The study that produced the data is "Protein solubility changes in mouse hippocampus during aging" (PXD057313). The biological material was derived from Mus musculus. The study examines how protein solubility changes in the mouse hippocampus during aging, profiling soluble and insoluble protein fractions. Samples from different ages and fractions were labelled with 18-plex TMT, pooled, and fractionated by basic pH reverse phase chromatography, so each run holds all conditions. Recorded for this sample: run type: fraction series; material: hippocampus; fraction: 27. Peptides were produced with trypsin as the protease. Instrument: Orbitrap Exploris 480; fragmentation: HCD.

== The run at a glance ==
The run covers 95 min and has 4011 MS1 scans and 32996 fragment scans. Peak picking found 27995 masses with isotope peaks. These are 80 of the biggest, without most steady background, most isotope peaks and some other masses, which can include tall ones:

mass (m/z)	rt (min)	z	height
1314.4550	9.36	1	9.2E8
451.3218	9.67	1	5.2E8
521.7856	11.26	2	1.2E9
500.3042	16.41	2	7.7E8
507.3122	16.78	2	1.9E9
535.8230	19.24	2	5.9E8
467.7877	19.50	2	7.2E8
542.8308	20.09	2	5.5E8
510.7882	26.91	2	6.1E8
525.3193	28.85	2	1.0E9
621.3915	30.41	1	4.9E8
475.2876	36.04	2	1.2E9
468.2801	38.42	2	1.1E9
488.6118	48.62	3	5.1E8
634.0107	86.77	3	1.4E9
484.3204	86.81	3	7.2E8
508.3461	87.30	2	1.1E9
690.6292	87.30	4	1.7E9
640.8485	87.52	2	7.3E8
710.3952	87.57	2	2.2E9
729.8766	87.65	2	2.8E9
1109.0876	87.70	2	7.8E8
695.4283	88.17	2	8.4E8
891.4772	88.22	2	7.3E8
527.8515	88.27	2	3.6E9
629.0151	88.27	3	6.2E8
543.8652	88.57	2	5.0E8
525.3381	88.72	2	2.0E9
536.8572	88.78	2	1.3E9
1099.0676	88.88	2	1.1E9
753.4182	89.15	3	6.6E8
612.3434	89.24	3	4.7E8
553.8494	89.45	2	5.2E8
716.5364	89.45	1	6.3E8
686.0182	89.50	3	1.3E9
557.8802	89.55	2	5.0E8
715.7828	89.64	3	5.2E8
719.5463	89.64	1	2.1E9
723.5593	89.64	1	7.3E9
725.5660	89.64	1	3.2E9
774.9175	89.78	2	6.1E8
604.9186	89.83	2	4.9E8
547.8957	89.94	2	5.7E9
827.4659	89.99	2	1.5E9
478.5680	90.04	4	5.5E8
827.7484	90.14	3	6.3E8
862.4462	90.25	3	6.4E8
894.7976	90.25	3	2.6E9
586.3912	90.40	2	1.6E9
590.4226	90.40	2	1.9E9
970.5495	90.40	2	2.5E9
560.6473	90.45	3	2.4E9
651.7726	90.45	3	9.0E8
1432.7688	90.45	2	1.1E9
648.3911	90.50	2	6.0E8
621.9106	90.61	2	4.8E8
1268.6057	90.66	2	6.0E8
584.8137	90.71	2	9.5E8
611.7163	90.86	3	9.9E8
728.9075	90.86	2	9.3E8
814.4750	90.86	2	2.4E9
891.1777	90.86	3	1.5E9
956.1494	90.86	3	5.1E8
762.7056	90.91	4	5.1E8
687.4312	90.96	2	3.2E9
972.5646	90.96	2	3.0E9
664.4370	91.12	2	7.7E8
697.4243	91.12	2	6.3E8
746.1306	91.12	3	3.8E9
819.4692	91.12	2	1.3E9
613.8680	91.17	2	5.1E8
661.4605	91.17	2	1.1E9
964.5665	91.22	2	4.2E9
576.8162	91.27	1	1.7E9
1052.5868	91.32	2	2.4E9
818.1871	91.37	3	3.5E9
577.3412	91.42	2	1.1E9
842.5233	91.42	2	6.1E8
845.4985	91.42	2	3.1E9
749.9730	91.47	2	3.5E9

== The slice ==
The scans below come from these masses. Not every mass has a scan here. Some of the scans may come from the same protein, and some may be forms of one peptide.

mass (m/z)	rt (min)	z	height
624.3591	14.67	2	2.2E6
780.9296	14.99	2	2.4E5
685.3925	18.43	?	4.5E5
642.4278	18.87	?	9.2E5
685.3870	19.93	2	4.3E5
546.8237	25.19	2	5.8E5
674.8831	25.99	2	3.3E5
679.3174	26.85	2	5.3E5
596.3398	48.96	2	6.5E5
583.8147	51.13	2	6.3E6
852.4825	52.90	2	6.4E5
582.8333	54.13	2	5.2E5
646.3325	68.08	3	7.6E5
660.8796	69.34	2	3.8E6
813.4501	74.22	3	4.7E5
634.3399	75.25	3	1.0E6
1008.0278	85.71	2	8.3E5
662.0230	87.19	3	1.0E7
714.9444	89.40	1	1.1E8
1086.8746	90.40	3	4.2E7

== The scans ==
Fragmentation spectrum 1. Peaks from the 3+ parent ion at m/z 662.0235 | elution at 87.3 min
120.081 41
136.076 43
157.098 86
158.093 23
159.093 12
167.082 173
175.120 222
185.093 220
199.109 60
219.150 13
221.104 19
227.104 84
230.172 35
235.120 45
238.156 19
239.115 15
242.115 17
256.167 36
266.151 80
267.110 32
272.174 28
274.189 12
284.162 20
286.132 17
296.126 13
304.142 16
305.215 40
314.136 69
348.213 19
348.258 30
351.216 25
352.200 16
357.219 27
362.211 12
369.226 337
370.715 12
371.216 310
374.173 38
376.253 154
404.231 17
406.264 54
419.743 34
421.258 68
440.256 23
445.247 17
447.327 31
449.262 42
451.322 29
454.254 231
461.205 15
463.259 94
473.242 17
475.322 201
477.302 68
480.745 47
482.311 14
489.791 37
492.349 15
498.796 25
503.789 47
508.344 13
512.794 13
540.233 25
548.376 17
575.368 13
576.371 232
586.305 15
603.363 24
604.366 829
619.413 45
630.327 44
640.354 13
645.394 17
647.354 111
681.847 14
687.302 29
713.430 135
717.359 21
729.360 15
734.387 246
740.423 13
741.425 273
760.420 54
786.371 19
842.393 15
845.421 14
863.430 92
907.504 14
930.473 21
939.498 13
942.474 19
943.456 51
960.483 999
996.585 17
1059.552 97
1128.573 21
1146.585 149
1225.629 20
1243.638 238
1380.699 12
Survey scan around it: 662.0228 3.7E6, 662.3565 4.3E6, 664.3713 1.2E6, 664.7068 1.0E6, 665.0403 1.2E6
Fragment matches:
ion	m/z
y8	960.483
b3	604.366
b4^2+	371.216
b4	741.425
y6	734.387
y11	1243.638
a3	576.371
b6-18^2+	454.254
y1	175.120
int PS	185.093
b2	475.322
int PS-18	167.082
b1	376.253
y10	1146.585
a4	713.430
y5	647.354
y9	1059.552
b6^2+	463.259
y7	863.430
int PS-28	157.098
int PE	227.104
int PSV-18	266.151
int PES	314.136
y3	421.258
int PE-28	199.109
y8-17	943.456
b7-18^2+	503.789
y8^2+	480.745
int HP	235.120
y5-17	630.327
imm F	120.081
intact tag	305.215
int PEF	374.173
b5^2+	419.743
int EH	267.110
a2	447.327
a1	348.258
int PESPEF	687.302
int PESPE	540.233
y1-17	158.093
y10-18	1128.573
y6-17	717.359
int PSV	284.162
y11-18	1225.629
y8-18	942.474
int PEFV	473.242
y3-17	404.231
int EH-28	239.115
int SPEF	461.205
y7-18	845.421
y12-18^2+	681.847
b6-18	907.504
int PES-18	296.126
b7^2+	512.794
y2	274.189
y12	1380.699
b4-18^2+	362.211
Suggested sequence: (+304.21)-AVEHPSVPESPEFVR
P(correct): 99%

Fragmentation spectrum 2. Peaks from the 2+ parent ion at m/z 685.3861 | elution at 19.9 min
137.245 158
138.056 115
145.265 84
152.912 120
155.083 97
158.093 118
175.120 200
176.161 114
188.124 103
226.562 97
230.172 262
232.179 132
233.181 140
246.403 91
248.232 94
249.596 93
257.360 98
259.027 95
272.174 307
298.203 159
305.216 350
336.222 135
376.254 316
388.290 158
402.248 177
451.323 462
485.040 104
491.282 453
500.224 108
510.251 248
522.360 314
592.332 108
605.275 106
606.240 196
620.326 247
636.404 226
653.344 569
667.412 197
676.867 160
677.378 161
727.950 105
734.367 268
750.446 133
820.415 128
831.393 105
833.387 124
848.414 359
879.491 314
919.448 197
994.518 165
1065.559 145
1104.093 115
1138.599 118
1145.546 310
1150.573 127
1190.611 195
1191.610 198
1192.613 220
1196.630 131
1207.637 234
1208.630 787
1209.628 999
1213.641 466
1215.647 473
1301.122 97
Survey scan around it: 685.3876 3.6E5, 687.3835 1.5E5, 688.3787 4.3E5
Fragment matches:
ion	m/z
y1	451.323
b2	491.282
b5	848.414
intact tag	305.216
b1	376.254
y2	522.360
y5	879.491
b4	734.367
b3	620.326
y3	636.404
b6	919.448
y6	994.518
p-17^2+	676.867
y4	750.446
a5	820.415
a3	592.332
Suggested sequence: (+304.21)-ADENNAK(+304.21)
P(correct): 99%

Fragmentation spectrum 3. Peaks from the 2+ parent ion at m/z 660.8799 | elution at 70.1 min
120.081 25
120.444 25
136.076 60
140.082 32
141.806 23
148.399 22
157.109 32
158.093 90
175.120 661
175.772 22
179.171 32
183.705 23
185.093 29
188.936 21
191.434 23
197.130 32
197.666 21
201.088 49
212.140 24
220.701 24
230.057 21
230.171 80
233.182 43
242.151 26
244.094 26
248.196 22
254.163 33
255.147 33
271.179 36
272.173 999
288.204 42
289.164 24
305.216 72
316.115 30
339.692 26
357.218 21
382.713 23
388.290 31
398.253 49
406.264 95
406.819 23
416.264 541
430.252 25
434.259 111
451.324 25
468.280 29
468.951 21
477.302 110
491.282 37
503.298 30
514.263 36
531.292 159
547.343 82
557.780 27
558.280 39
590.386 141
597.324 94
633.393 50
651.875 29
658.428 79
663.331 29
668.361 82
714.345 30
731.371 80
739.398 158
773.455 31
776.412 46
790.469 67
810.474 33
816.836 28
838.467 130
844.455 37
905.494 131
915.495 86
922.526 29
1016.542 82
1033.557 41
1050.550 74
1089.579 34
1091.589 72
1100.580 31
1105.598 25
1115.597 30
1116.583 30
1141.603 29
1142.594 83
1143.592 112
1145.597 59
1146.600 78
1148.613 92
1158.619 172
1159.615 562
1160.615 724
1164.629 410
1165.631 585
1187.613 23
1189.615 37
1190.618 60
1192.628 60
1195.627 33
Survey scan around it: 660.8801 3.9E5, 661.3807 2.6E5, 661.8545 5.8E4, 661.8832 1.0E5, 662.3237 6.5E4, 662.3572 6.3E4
Fragment matches:
ion	m/z
y1	175.120
y3	416.264
y4	531.292
b3	590.386
b6	905.494
b2	477.302
b1	406.264
y1-17	158.093
y8	915.495
y6	731.371
intact tag	305.216
b5	790.469
y3-18	398.253
y2	288.204
b7	1033.557
y7	844.455
y4-17	514.263
y2-17	271.179
y1-18	157.109
int AED	316.115
y6-17	714.345
p-18^2+	651.875
Suggested sequence: (+304.21)-TALAEDQLR
P(correct): 99%

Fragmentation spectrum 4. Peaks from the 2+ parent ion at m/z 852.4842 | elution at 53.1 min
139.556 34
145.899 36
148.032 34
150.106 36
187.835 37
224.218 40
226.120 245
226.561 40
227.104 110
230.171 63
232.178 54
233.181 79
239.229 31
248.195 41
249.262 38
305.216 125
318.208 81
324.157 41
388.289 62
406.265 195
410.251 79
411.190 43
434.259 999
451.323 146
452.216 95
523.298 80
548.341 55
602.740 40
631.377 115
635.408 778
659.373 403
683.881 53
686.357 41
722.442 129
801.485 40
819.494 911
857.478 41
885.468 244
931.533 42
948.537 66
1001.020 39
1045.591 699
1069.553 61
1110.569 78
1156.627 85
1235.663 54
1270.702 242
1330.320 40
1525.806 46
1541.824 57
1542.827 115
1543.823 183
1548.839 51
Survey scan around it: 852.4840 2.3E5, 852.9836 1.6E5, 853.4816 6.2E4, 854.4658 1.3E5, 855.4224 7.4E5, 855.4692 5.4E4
Fragment matches:
ion	m/z
b1	434.259
y5	819.494
y3	635.408
y7	1045.591
b3	659.373
int PQ	226.120
b5	885.468
y9	1270.702
a1	406.265
y1	451.323
y4	722.442
intact tag	305.216
a3	631.377
int PE	227.104
int PQPE	452.216
y8-17	1156.627
y7^2+	523.298
y5^2+	410.251
y6	948.537
b7	1069.553
int PEPS	411.190
a5	857.478
int PEP	324.157
y5-18	801.485
Suggested sequence: (+304.21)-EPQPEPSPSK(+304.21)
P(correct): 99%

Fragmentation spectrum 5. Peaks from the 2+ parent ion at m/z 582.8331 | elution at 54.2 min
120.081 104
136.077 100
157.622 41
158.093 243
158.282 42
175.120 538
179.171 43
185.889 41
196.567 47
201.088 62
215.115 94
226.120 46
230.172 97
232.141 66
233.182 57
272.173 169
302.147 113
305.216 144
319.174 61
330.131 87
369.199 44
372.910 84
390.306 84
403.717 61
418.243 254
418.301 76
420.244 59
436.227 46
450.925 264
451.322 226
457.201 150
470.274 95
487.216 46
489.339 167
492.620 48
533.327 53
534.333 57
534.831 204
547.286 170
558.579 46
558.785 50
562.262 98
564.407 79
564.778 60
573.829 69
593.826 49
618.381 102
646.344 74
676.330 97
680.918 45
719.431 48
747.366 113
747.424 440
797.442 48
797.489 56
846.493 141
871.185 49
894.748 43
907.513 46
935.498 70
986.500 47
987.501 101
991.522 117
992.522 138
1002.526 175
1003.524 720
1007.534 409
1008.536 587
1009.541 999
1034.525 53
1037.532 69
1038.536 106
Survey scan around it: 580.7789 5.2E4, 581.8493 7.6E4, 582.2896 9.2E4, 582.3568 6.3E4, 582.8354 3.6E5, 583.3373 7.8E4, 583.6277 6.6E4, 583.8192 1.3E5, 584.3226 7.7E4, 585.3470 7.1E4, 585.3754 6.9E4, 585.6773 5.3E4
Fragment matches:
ion	m/z
y1	175.120
b4	747.424
y4	418.243
y1-17	158.093
y5	547.286
b2	489.339
intact tag	305.216
b5	846.493
y3-17	302.147
y7	747.366
b3	618.381
y6	676.330
y2-17	215.115
int AEE	330.131
a1	390.306
b1	418.301
p-18^2+	573.829
y2	232.141
y3	319.174
a4	719.431
Suggested sequence: (+304.21)-LAEEVSGR
P(correct): 99%

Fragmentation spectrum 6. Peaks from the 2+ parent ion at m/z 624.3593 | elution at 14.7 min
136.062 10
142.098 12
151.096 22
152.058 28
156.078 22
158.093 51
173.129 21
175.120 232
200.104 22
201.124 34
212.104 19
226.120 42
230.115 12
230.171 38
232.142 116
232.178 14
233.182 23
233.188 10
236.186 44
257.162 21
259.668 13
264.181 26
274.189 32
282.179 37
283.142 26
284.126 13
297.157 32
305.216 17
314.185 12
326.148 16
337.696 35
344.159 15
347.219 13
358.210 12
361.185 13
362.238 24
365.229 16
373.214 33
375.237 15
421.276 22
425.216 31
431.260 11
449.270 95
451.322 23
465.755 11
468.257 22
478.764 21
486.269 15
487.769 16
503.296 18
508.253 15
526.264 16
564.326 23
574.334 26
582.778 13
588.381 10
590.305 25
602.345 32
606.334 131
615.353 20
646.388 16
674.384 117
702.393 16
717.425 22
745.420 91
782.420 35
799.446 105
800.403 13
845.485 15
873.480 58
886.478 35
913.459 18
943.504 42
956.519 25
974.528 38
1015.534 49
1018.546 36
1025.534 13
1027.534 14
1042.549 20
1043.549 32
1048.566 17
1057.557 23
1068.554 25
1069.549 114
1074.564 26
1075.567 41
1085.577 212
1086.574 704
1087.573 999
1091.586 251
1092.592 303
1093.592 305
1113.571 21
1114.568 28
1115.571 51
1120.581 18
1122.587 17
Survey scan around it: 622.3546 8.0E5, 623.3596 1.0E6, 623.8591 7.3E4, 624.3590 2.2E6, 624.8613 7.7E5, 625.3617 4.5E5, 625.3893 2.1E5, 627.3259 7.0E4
Fragment matches:
ion	m/z
y1	175.120
b4	674.384
y7	799.446
b2	449.270
b5	745.420
b6	873.480
y1-17	158.093
b7	974.528
y8	886.478
y7-17	782.420
y2	274.189
y5	574.334
b7-18	956.519
b1	362.238
a2	421.276
a5	717.425
y2-17	257.162
p-18^2+	615.353
y4	503.296
intact tag	305.216
a4	646.388
y6	702.393
y4-17	486.269
y3	375.237
a6	845.485
y3-17	358.210
b2-18	431.260
Suggested sequence: (+304.21)-GSPQAQTVR
P(correct): 99%

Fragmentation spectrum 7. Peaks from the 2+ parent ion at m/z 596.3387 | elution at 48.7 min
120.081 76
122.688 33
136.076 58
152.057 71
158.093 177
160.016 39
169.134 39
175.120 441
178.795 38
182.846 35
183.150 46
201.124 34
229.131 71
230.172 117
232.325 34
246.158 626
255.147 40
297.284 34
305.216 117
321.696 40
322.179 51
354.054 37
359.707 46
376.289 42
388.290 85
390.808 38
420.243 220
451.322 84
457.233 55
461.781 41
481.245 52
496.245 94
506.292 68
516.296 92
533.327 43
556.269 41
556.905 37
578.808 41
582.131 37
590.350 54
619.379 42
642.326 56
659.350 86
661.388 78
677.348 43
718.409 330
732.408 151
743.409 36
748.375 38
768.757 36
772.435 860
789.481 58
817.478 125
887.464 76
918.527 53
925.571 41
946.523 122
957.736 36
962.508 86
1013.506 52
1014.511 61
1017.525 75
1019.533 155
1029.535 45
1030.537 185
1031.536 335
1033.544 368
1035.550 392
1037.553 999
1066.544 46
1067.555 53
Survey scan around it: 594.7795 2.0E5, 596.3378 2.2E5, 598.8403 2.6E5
Fragment matches:
ion	m/z
y8	772.435
y2	246.158
y1	175.120
b5	718.409
b1	420.243
y1-17	158.093
b6	817.478
b7	946.523
intact tag	305.216
y7	659.350
b4	661.388
y2-17	229.131
a6	789.481
y7-17	642.326
b3	590.350
a7	918.527
b2	533.327
Suggested sequence: (+304.21)-DLGAGVEAR
P(correct): 99%

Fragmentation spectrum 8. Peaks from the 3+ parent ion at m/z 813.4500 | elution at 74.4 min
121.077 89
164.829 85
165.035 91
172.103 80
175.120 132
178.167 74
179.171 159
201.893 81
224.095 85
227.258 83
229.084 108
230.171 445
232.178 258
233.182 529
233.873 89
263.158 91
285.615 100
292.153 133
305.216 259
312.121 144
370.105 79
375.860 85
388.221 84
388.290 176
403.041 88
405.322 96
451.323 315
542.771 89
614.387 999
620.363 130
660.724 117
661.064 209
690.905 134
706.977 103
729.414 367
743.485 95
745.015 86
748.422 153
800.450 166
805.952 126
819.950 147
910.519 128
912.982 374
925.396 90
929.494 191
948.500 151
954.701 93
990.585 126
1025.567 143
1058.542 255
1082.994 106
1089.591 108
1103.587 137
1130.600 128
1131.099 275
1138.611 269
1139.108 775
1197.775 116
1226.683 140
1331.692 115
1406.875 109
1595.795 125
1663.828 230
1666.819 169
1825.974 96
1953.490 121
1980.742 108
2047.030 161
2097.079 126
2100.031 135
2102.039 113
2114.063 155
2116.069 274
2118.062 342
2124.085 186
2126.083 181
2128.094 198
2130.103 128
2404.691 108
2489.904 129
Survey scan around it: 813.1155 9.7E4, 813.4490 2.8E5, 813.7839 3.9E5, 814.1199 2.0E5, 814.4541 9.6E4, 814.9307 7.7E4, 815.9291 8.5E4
Fragment matches:
ion	m/z
y2	614.387
b11^2+	912.982
y3	729.414
y1	451.323
intact tag	305.216
y6	1058.542
y5	929.494
y4	800.450
b6	948.500
b9^2+	819.950
b3-18	312.121
b7^2+	690.905
y9^2+	990.585
b2	229.084
Suggested sequence: (+42.01)-GETEGK(+304.21)K(+304.21)EEADYK(+304.21)
P(correct): 99%

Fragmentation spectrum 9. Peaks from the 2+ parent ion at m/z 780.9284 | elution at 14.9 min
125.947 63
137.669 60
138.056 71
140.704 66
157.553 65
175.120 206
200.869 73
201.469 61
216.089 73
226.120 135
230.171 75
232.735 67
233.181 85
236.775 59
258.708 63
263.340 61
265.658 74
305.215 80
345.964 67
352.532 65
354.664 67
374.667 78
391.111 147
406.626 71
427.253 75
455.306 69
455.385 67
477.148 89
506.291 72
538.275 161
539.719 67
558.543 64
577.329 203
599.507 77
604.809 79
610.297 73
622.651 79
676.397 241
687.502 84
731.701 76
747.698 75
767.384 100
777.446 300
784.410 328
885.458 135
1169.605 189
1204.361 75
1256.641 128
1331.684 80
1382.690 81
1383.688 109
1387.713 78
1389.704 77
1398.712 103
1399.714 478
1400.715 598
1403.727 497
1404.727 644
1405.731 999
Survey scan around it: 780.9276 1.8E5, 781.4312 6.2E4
Fragment matches:
ion	m/z
y6	784.410
b6	777.446
b5	676.397
y1	175.120
b4	577.329
y11	1169.605
y7	885.458
y6-17	767.384
intact tag	305.215
int PQQQQ	610.297
b3	506.291
Suggested sequence: (+304.21)-SGGAVTPQQQQR
P(correct): 99%

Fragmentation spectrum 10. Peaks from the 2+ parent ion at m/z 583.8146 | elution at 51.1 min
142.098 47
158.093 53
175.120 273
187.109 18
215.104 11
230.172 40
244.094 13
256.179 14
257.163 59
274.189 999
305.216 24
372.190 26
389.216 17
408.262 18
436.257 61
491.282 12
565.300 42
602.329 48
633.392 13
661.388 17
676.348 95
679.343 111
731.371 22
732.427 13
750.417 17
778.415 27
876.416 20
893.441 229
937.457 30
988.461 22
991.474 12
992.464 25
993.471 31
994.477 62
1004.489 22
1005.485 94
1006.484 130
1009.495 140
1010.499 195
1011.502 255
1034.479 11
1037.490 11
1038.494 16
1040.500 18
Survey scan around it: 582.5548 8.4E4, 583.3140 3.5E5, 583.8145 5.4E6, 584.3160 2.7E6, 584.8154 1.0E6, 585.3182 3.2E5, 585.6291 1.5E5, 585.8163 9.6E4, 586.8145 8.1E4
Fragment matches:
ion	m/z
y2	274.189
y1	175.120
b5	893.441
b3	679.343
b1	436.257
y2-17	257.163
y1-17	158.093
y5	602.329
b2	565.300
b4	778.415
y3-17	372.190
intact tag	305.216
y6	731.371
b5-17	876.416
int VD-28	187.109
a1	408.262
a4	750.417
y3	389.216
y2-18	256.179
int EN	244.094
int VD	215.104
Suggested sequence: (+304.21)-MENVDVR
P(correct): 99%

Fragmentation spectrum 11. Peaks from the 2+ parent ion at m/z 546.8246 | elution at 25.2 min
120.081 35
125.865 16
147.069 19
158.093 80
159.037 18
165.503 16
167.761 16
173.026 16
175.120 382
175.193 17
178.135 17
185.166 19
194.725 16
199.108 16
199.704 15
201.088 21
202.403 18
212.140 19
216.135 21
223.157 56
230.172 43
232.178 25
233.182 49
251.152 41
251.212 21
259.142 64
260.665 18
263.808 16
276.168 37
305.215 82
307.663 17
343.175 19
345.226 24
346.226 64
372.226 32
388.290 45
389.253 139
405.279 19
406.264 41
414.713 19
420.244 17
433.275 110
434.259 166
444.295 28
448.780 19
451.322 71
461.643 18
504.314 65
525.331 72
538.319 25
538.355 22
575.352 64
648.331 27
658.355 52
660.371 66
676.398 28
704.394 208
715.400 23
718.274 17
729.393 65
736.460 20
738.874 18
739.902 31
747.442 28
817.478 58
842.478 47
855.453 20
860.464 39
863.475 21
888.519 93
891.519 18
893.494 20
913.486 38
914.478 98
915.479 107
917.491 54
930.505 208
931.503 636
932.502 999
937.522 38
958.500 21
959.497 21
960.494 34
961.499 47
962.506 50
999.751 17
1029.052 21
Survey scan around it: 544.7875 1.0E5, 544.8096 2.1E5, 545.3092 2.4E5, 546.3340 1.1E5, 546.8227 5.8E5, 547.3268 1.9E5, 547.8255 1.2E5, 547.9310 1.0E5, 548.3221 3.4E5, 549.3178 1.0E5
Fragment matches:
ion	m/z
y1	175.120
b4	704.394
y3	389.253
b1	433.275
intact tag	305.215
y1-17	158.093
y6	660.371
b2	504.314
b3	575.352
y2-17	259.142
b5	817.478
y2	276.168
y3-17	372.226
a4	676.398
a1	405.279
Suggested sequence: (+304.21)-QAAELTR
P(correct): 99%

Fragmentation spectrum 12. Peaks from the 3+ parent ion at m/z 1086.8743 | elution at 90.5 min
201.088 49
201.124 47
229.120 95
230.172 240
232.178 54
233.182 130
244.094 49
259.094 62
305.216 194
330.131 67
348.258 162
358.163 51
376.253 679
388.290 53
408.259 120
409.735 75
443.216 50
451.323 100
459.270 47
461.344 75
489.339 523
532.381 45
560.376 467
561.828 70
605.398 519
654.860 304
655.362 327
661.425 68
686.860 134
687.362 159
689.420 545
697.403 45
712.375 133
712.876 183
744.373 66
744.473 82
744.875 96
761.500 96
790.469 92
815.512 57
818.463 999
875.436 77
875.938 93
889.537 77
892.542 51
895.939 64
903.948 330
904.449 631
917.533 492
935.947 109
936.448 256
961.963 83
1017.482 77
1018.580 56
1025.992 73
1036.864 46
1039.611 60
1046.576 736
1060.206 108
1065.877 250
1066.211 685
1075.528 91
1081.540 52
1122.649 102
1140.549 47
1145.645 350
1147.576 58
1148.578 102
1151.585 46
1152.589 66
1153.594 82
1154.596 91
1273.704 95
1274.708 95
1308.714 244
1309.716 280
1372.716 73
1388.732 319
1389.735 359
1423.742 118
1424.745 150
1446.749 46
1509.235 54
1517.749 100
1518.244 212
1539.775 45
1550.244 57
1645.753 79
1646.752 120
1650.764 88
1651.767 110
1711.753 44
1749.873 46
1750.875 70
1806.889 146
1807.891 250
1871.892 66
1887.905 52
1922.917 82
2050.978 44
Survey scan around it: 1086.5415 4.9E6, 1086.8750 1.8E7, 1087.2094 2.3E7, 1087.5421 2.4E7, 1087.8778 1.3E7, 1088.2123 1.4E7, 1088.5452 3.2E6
Fragment matches:
ion	m/z
b5	818.463
b7	1046.576
b1	376.253
y14-64^2+ isotope	904.449
b4	689.420
b2	489.339
y3	605.398
b6	917.533
b3	560.376
b10 isotope	1389.735
b8	1145.645
y14-64^2+	903.948
y9-64^2+ isotope	655.362
b10	1388.732
y9-64^2+	654.860
y9-64 isotope	1309.716
y14-64 isotope	1807.891
y9-64	1308.714
intact tag	305.216
y10-64^2+ isotope	712.876
a1	348.258
y9^2+ isotope	687.362
y10-64 isotope	1424.745
y14-64	1806.889
y9^2+	686.860
y10-64^2+	712.375
y10-64	1423.742
y14^2+	935.947
y7-64	1122.649
y1	451.323
y4	761.500
y10^2+ isotope	744.875
int EV	229.120
b9 isotope	1274.708
b9	1273.704
a5	790.469
y4-17	744.473
a6	889.537
a2	461.344
y9	1372.716
y13-64 isotope	1750.875
a4	661.425
int AEE	330.131
y10^2+	744.373
int EE	259.094
y6	1039.611
a7	1018.580
y5	892.542
int EEV	358.163
int LAEE	443.216
int QD	244.094
int AE	201.088
int EV-28	201.124
y13-64	1749.873
a3	532.381
Suggested sequence: (+304.21)-ALAEEVEVQDGPNDDGEM(+15.99)FMRPGK(+304.21)
P(correct): 99%

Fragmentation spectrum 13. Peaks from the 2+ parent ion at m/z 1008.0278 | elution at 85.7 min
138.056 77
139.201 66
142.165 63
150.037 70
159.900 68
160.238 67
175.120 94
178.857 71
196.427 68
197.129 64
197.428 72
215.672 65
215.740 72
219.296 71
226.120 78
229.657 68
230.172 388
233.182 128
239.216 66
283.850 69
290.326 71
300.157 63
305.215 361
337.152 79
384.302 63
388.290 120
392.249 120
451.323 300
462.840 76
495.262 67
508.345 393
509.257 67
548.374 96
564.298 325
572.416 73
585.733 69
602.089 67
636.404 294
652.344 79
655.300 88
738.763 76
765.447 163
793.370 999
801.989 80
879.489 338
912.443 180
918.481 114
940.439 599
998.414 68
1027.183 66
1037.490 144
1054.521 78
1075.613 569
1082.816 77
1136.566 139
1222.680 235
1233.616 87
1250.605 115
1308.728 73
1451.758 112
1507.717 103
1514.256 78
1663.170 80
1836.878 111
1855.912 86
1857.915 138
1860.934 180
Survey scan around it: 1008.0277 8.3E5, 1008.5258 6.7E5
Fragment matches:
ion	m/z
b5	793.370
b6	940.439
y7	1075.613
y2	508.345
intact tag	305.215
y5	879.489
b3	564.298
y1	451.323
y3	636.404
y8	1222.680
a6	912.443
y4	765.447
b7	1037.490
b8	1136.566
b1	392.249
b9	1250.605
y10	1451.758
b11	1507.717
int PV	197.129
Suggested sequence: (+304.21)-SGDNDFPVNEQGK(+304.21)
P(correct): 99%

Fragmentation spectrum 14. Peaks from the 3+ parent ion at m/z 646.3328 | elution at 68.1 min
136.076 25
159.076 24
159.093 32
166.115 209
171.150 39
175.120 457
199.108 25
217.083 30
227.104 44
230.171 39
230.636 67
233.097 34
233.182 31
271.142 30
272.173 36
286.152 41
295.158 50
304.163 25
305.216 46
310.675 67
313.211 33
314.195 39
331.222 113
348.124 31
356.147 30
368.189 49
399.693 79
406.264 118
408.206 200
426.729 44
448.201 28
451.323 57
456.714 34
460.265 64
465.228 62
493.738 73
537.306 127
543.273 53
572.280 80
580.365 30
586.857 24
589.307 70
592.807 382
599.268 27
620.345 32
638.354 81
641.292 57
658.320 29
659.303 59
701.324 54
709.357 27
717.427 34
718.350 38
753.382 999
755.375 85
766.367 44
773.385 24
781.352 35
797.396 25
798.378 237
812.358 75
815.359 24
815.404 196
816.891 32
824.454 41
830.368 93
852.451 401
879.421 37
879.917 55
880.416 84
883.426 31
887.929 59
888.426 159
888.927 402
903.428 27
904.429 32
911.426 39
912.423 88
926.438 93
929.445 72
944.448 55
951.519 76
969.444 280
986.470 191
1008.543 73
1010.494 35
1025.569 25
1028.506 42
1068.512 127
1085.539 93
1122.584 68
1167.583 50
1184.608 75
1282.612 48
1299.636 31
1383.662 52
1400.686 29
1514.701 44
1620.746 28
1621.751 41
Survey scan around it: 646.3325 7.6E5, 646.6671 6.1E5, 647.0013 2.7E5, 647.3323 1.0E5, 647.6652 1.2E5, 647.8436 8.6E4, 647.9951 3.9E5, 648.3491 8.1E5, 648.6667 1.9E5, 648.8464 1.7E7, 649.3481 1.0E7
Fragment matches:
ion	m/z
b4	753.382
y1	175.120
b5	852.451
y10^2+	592.807
y8-17	969.444
y6-17	798.378
y2^2+	166.115
y6^2+	408.206
y6	815.404
y8	986.470
b2	537.306
y9-17	1068.512
b1	406.264
y2	331.222
y9	1085.539
y7-17	912.423
b3	638.354
y4-17	572.280
y6-17^2+	399.693
b6	951.519
y10	1184.608
b7	1008.543
y8^2+	493.738
y7	929.445
y4	589.307
b8	1122.584
y3^2+	230.636
y3	460.265
y7^2+	465.228
int PEEER	641.292
y5-17	701.324
y9^2+	543.273
y12-17	1383.662
y10-17	1167.583
y4^2+	295.158
y11-17	1282.612
intact tag	305.216
int PE	227.104
y13^2+	766.367
y13-17	1514.701
a5	824.454
y4-18^2+	286.152
y2-17	314.195
y5	718.350
y7-17^2+	456.714
int MT	233.097
y2-18	313.211
b3-18	620.345
int MTD	348.124
y11	1299.636
int VGN	271.142
int TD	217.083
int PEE	356.147
y12	1400.686
y6-18	797.396
int PE-28	199.108
Suggested sequence: (+304.21)-TMTDVVGNPEEERR
P(correct): 99%

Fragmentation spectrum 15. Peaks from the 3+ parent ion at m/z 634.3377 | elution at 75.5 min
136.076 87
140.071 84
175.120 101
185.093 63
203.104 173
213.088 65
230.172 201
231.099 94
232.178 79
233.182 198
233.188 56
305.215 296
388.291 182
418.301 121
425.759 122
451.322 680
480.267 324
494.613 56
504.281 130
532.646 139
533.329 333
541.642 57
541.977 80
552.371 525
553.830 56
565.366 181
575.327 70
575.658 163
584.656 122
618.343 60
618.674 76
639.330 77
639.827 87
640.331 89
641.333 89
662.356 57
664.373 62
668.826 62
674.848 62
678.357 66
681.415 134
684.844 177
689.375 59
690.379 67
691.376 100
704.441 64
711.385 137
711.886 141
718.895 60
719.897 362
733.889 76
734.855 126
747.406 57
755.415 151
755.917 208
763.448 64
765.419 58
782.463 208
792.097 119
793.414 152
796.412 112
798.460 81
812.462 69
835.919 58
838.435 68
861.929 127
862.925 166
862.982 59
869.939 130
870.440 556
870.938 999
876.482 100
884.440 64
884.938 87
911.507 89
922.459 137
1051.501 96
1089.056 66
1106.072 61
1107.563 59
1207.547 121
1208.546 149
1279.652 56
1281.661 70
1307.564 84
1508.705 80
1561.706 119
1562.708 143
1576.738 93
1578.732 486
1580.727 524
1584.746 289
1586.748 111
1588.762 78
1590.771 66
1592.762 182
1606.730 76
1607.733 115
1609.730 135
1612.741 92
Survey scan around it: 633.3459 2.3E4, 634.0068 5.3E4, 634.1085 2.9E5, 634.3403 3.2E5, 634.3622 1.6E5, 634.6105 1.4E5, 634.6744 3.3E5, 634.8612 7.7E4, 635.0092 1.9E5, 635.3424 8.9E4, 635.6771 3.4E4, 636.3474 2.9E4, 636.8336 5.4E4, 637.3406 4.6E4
Fragment matches:
ion	m/z
y1	451.322
b2	533.329
intact tag	305.215
y2	565.366
y8^2+	684.844
b4	793.414
b5	922.459
y4^2+	425.759
b1	418.301
b6	1051.501
y3-17	704.441
b8^2+	668.826
b3	664.373
a4	765.419
Suggested sequence: (+304.21)-LDMEEEERNK(+304.21)
P(correct): 99%

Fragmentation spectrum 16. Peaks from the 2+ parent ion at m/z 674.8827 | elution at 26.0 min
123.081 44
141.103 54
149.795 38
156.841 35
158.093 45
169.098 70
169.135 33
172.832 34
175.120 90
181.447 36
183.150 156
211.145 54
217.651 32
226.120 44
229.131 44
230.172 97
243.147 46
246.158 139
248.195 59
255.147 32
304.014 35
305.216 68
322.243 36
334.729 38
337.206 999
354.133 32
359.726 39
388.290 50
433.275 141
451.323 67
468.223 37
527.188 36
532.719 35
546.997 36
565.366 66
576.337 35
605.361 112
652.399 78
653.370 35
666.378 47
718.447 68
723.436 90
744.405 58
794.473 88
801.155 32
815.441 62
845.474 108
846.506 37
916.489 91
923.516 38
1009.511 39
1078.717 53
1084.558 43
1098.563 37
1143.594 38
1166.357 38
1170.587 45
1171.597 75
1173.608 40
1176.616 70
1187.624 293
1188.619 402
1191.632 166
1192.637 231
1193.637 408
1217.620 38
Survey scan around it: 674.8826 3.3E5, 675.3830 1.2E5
Fragment matches:
ion	m/z
b1	433.275
y2	246.158
b3	605.361
y8	916.489
y1	175.120
b4	718.447
intact tag	305.216
y7	815.441
y6	744.405
y1-17	158.093
y2-17	229.131
b5	846.506
Suggested sequence: (+304.21)-QTALQQEAR
P(correct): 99%

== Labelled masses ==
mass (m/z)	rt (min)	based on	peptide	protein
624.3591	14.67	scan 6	(+304.21)-GSPQAQTVR	Kcnq2 (or a close relative)
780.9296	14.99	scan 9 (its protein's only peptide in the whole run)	(+304.21)-SGGAVTPQQQQR	Adcy5 (rests on one peptide)
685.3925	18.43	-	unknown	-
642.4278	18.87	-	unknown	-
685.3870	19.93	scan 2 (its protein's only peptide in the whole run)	(+304.21)-ADENNAK(+304.21)	Virma (rests on one peptide)
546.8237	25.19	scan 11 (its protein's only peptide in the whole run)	(+304.21)-QAAELTR	Cntrob (rests on one peptide)
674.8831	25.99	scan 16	(+304.21)-QTALQQEAR	Nptxr
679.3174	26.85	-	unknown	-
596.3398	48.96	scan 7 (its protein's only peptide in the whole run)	(+304.21)-DLGAGVEAR	Clic6 (rests on one peptide)
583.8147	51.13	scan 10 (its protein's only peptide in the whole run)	(+304.21)-MENVDVR	Atcay (rests on one peptide)
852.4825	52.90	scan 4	(+304.21)-EPQPEPSPSK(+304.21)	Kcnq2
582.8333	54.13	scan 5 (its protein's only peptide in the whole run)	(+304.21)-LAEEVSGR	Igsf3 (rests on one peptide)
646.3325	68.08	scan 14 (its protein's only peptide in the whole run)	(+304.21)-TMTDVVGNPEEERR	Smarcd1 (rests on one peptide)
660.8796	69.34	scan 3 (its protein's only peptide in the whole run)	(+304.21)-TALAEDQLR	Gcc1 (rests on one peptide)
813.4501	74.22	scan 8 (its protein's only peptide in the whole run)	(+42.01)-GETEGK(+304.21)K(+304.21)EEADYK(+304.21)	Dnal4 (rests on one peptide)
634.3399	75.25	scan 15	(+304.21)-LDMEEEERNK(+304.21)	Kif3a
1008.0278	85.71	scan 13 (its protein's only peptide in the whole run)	(+304.21)-SGDNDFPVNEQGK(+304.21)	Akr1c13 (rests on one peptide)
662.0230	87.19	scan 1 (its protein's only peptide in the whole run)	(+304.21)-AVEHPSVPESPEFVR	Stard7 (rests on one peptide)
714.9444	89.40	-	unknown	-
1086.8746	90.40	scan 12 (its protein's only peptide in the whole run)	(+304.21)-ALAEEVEVQDGPNDDGEM(+15.99)FMRPGK(+304.21)	Cyc1 (rests on one peptide)

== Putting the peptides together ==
- Scans 4 and 6: 2 peptides of Isoform 12 of Potassium voltage-gated channel subfamily KQT member 2 (Kcnq2, Q9Z351-12). These scans cover residues 408-417 and 456-464 of its 870 residues. 1 of the peptides could also come from a close relative.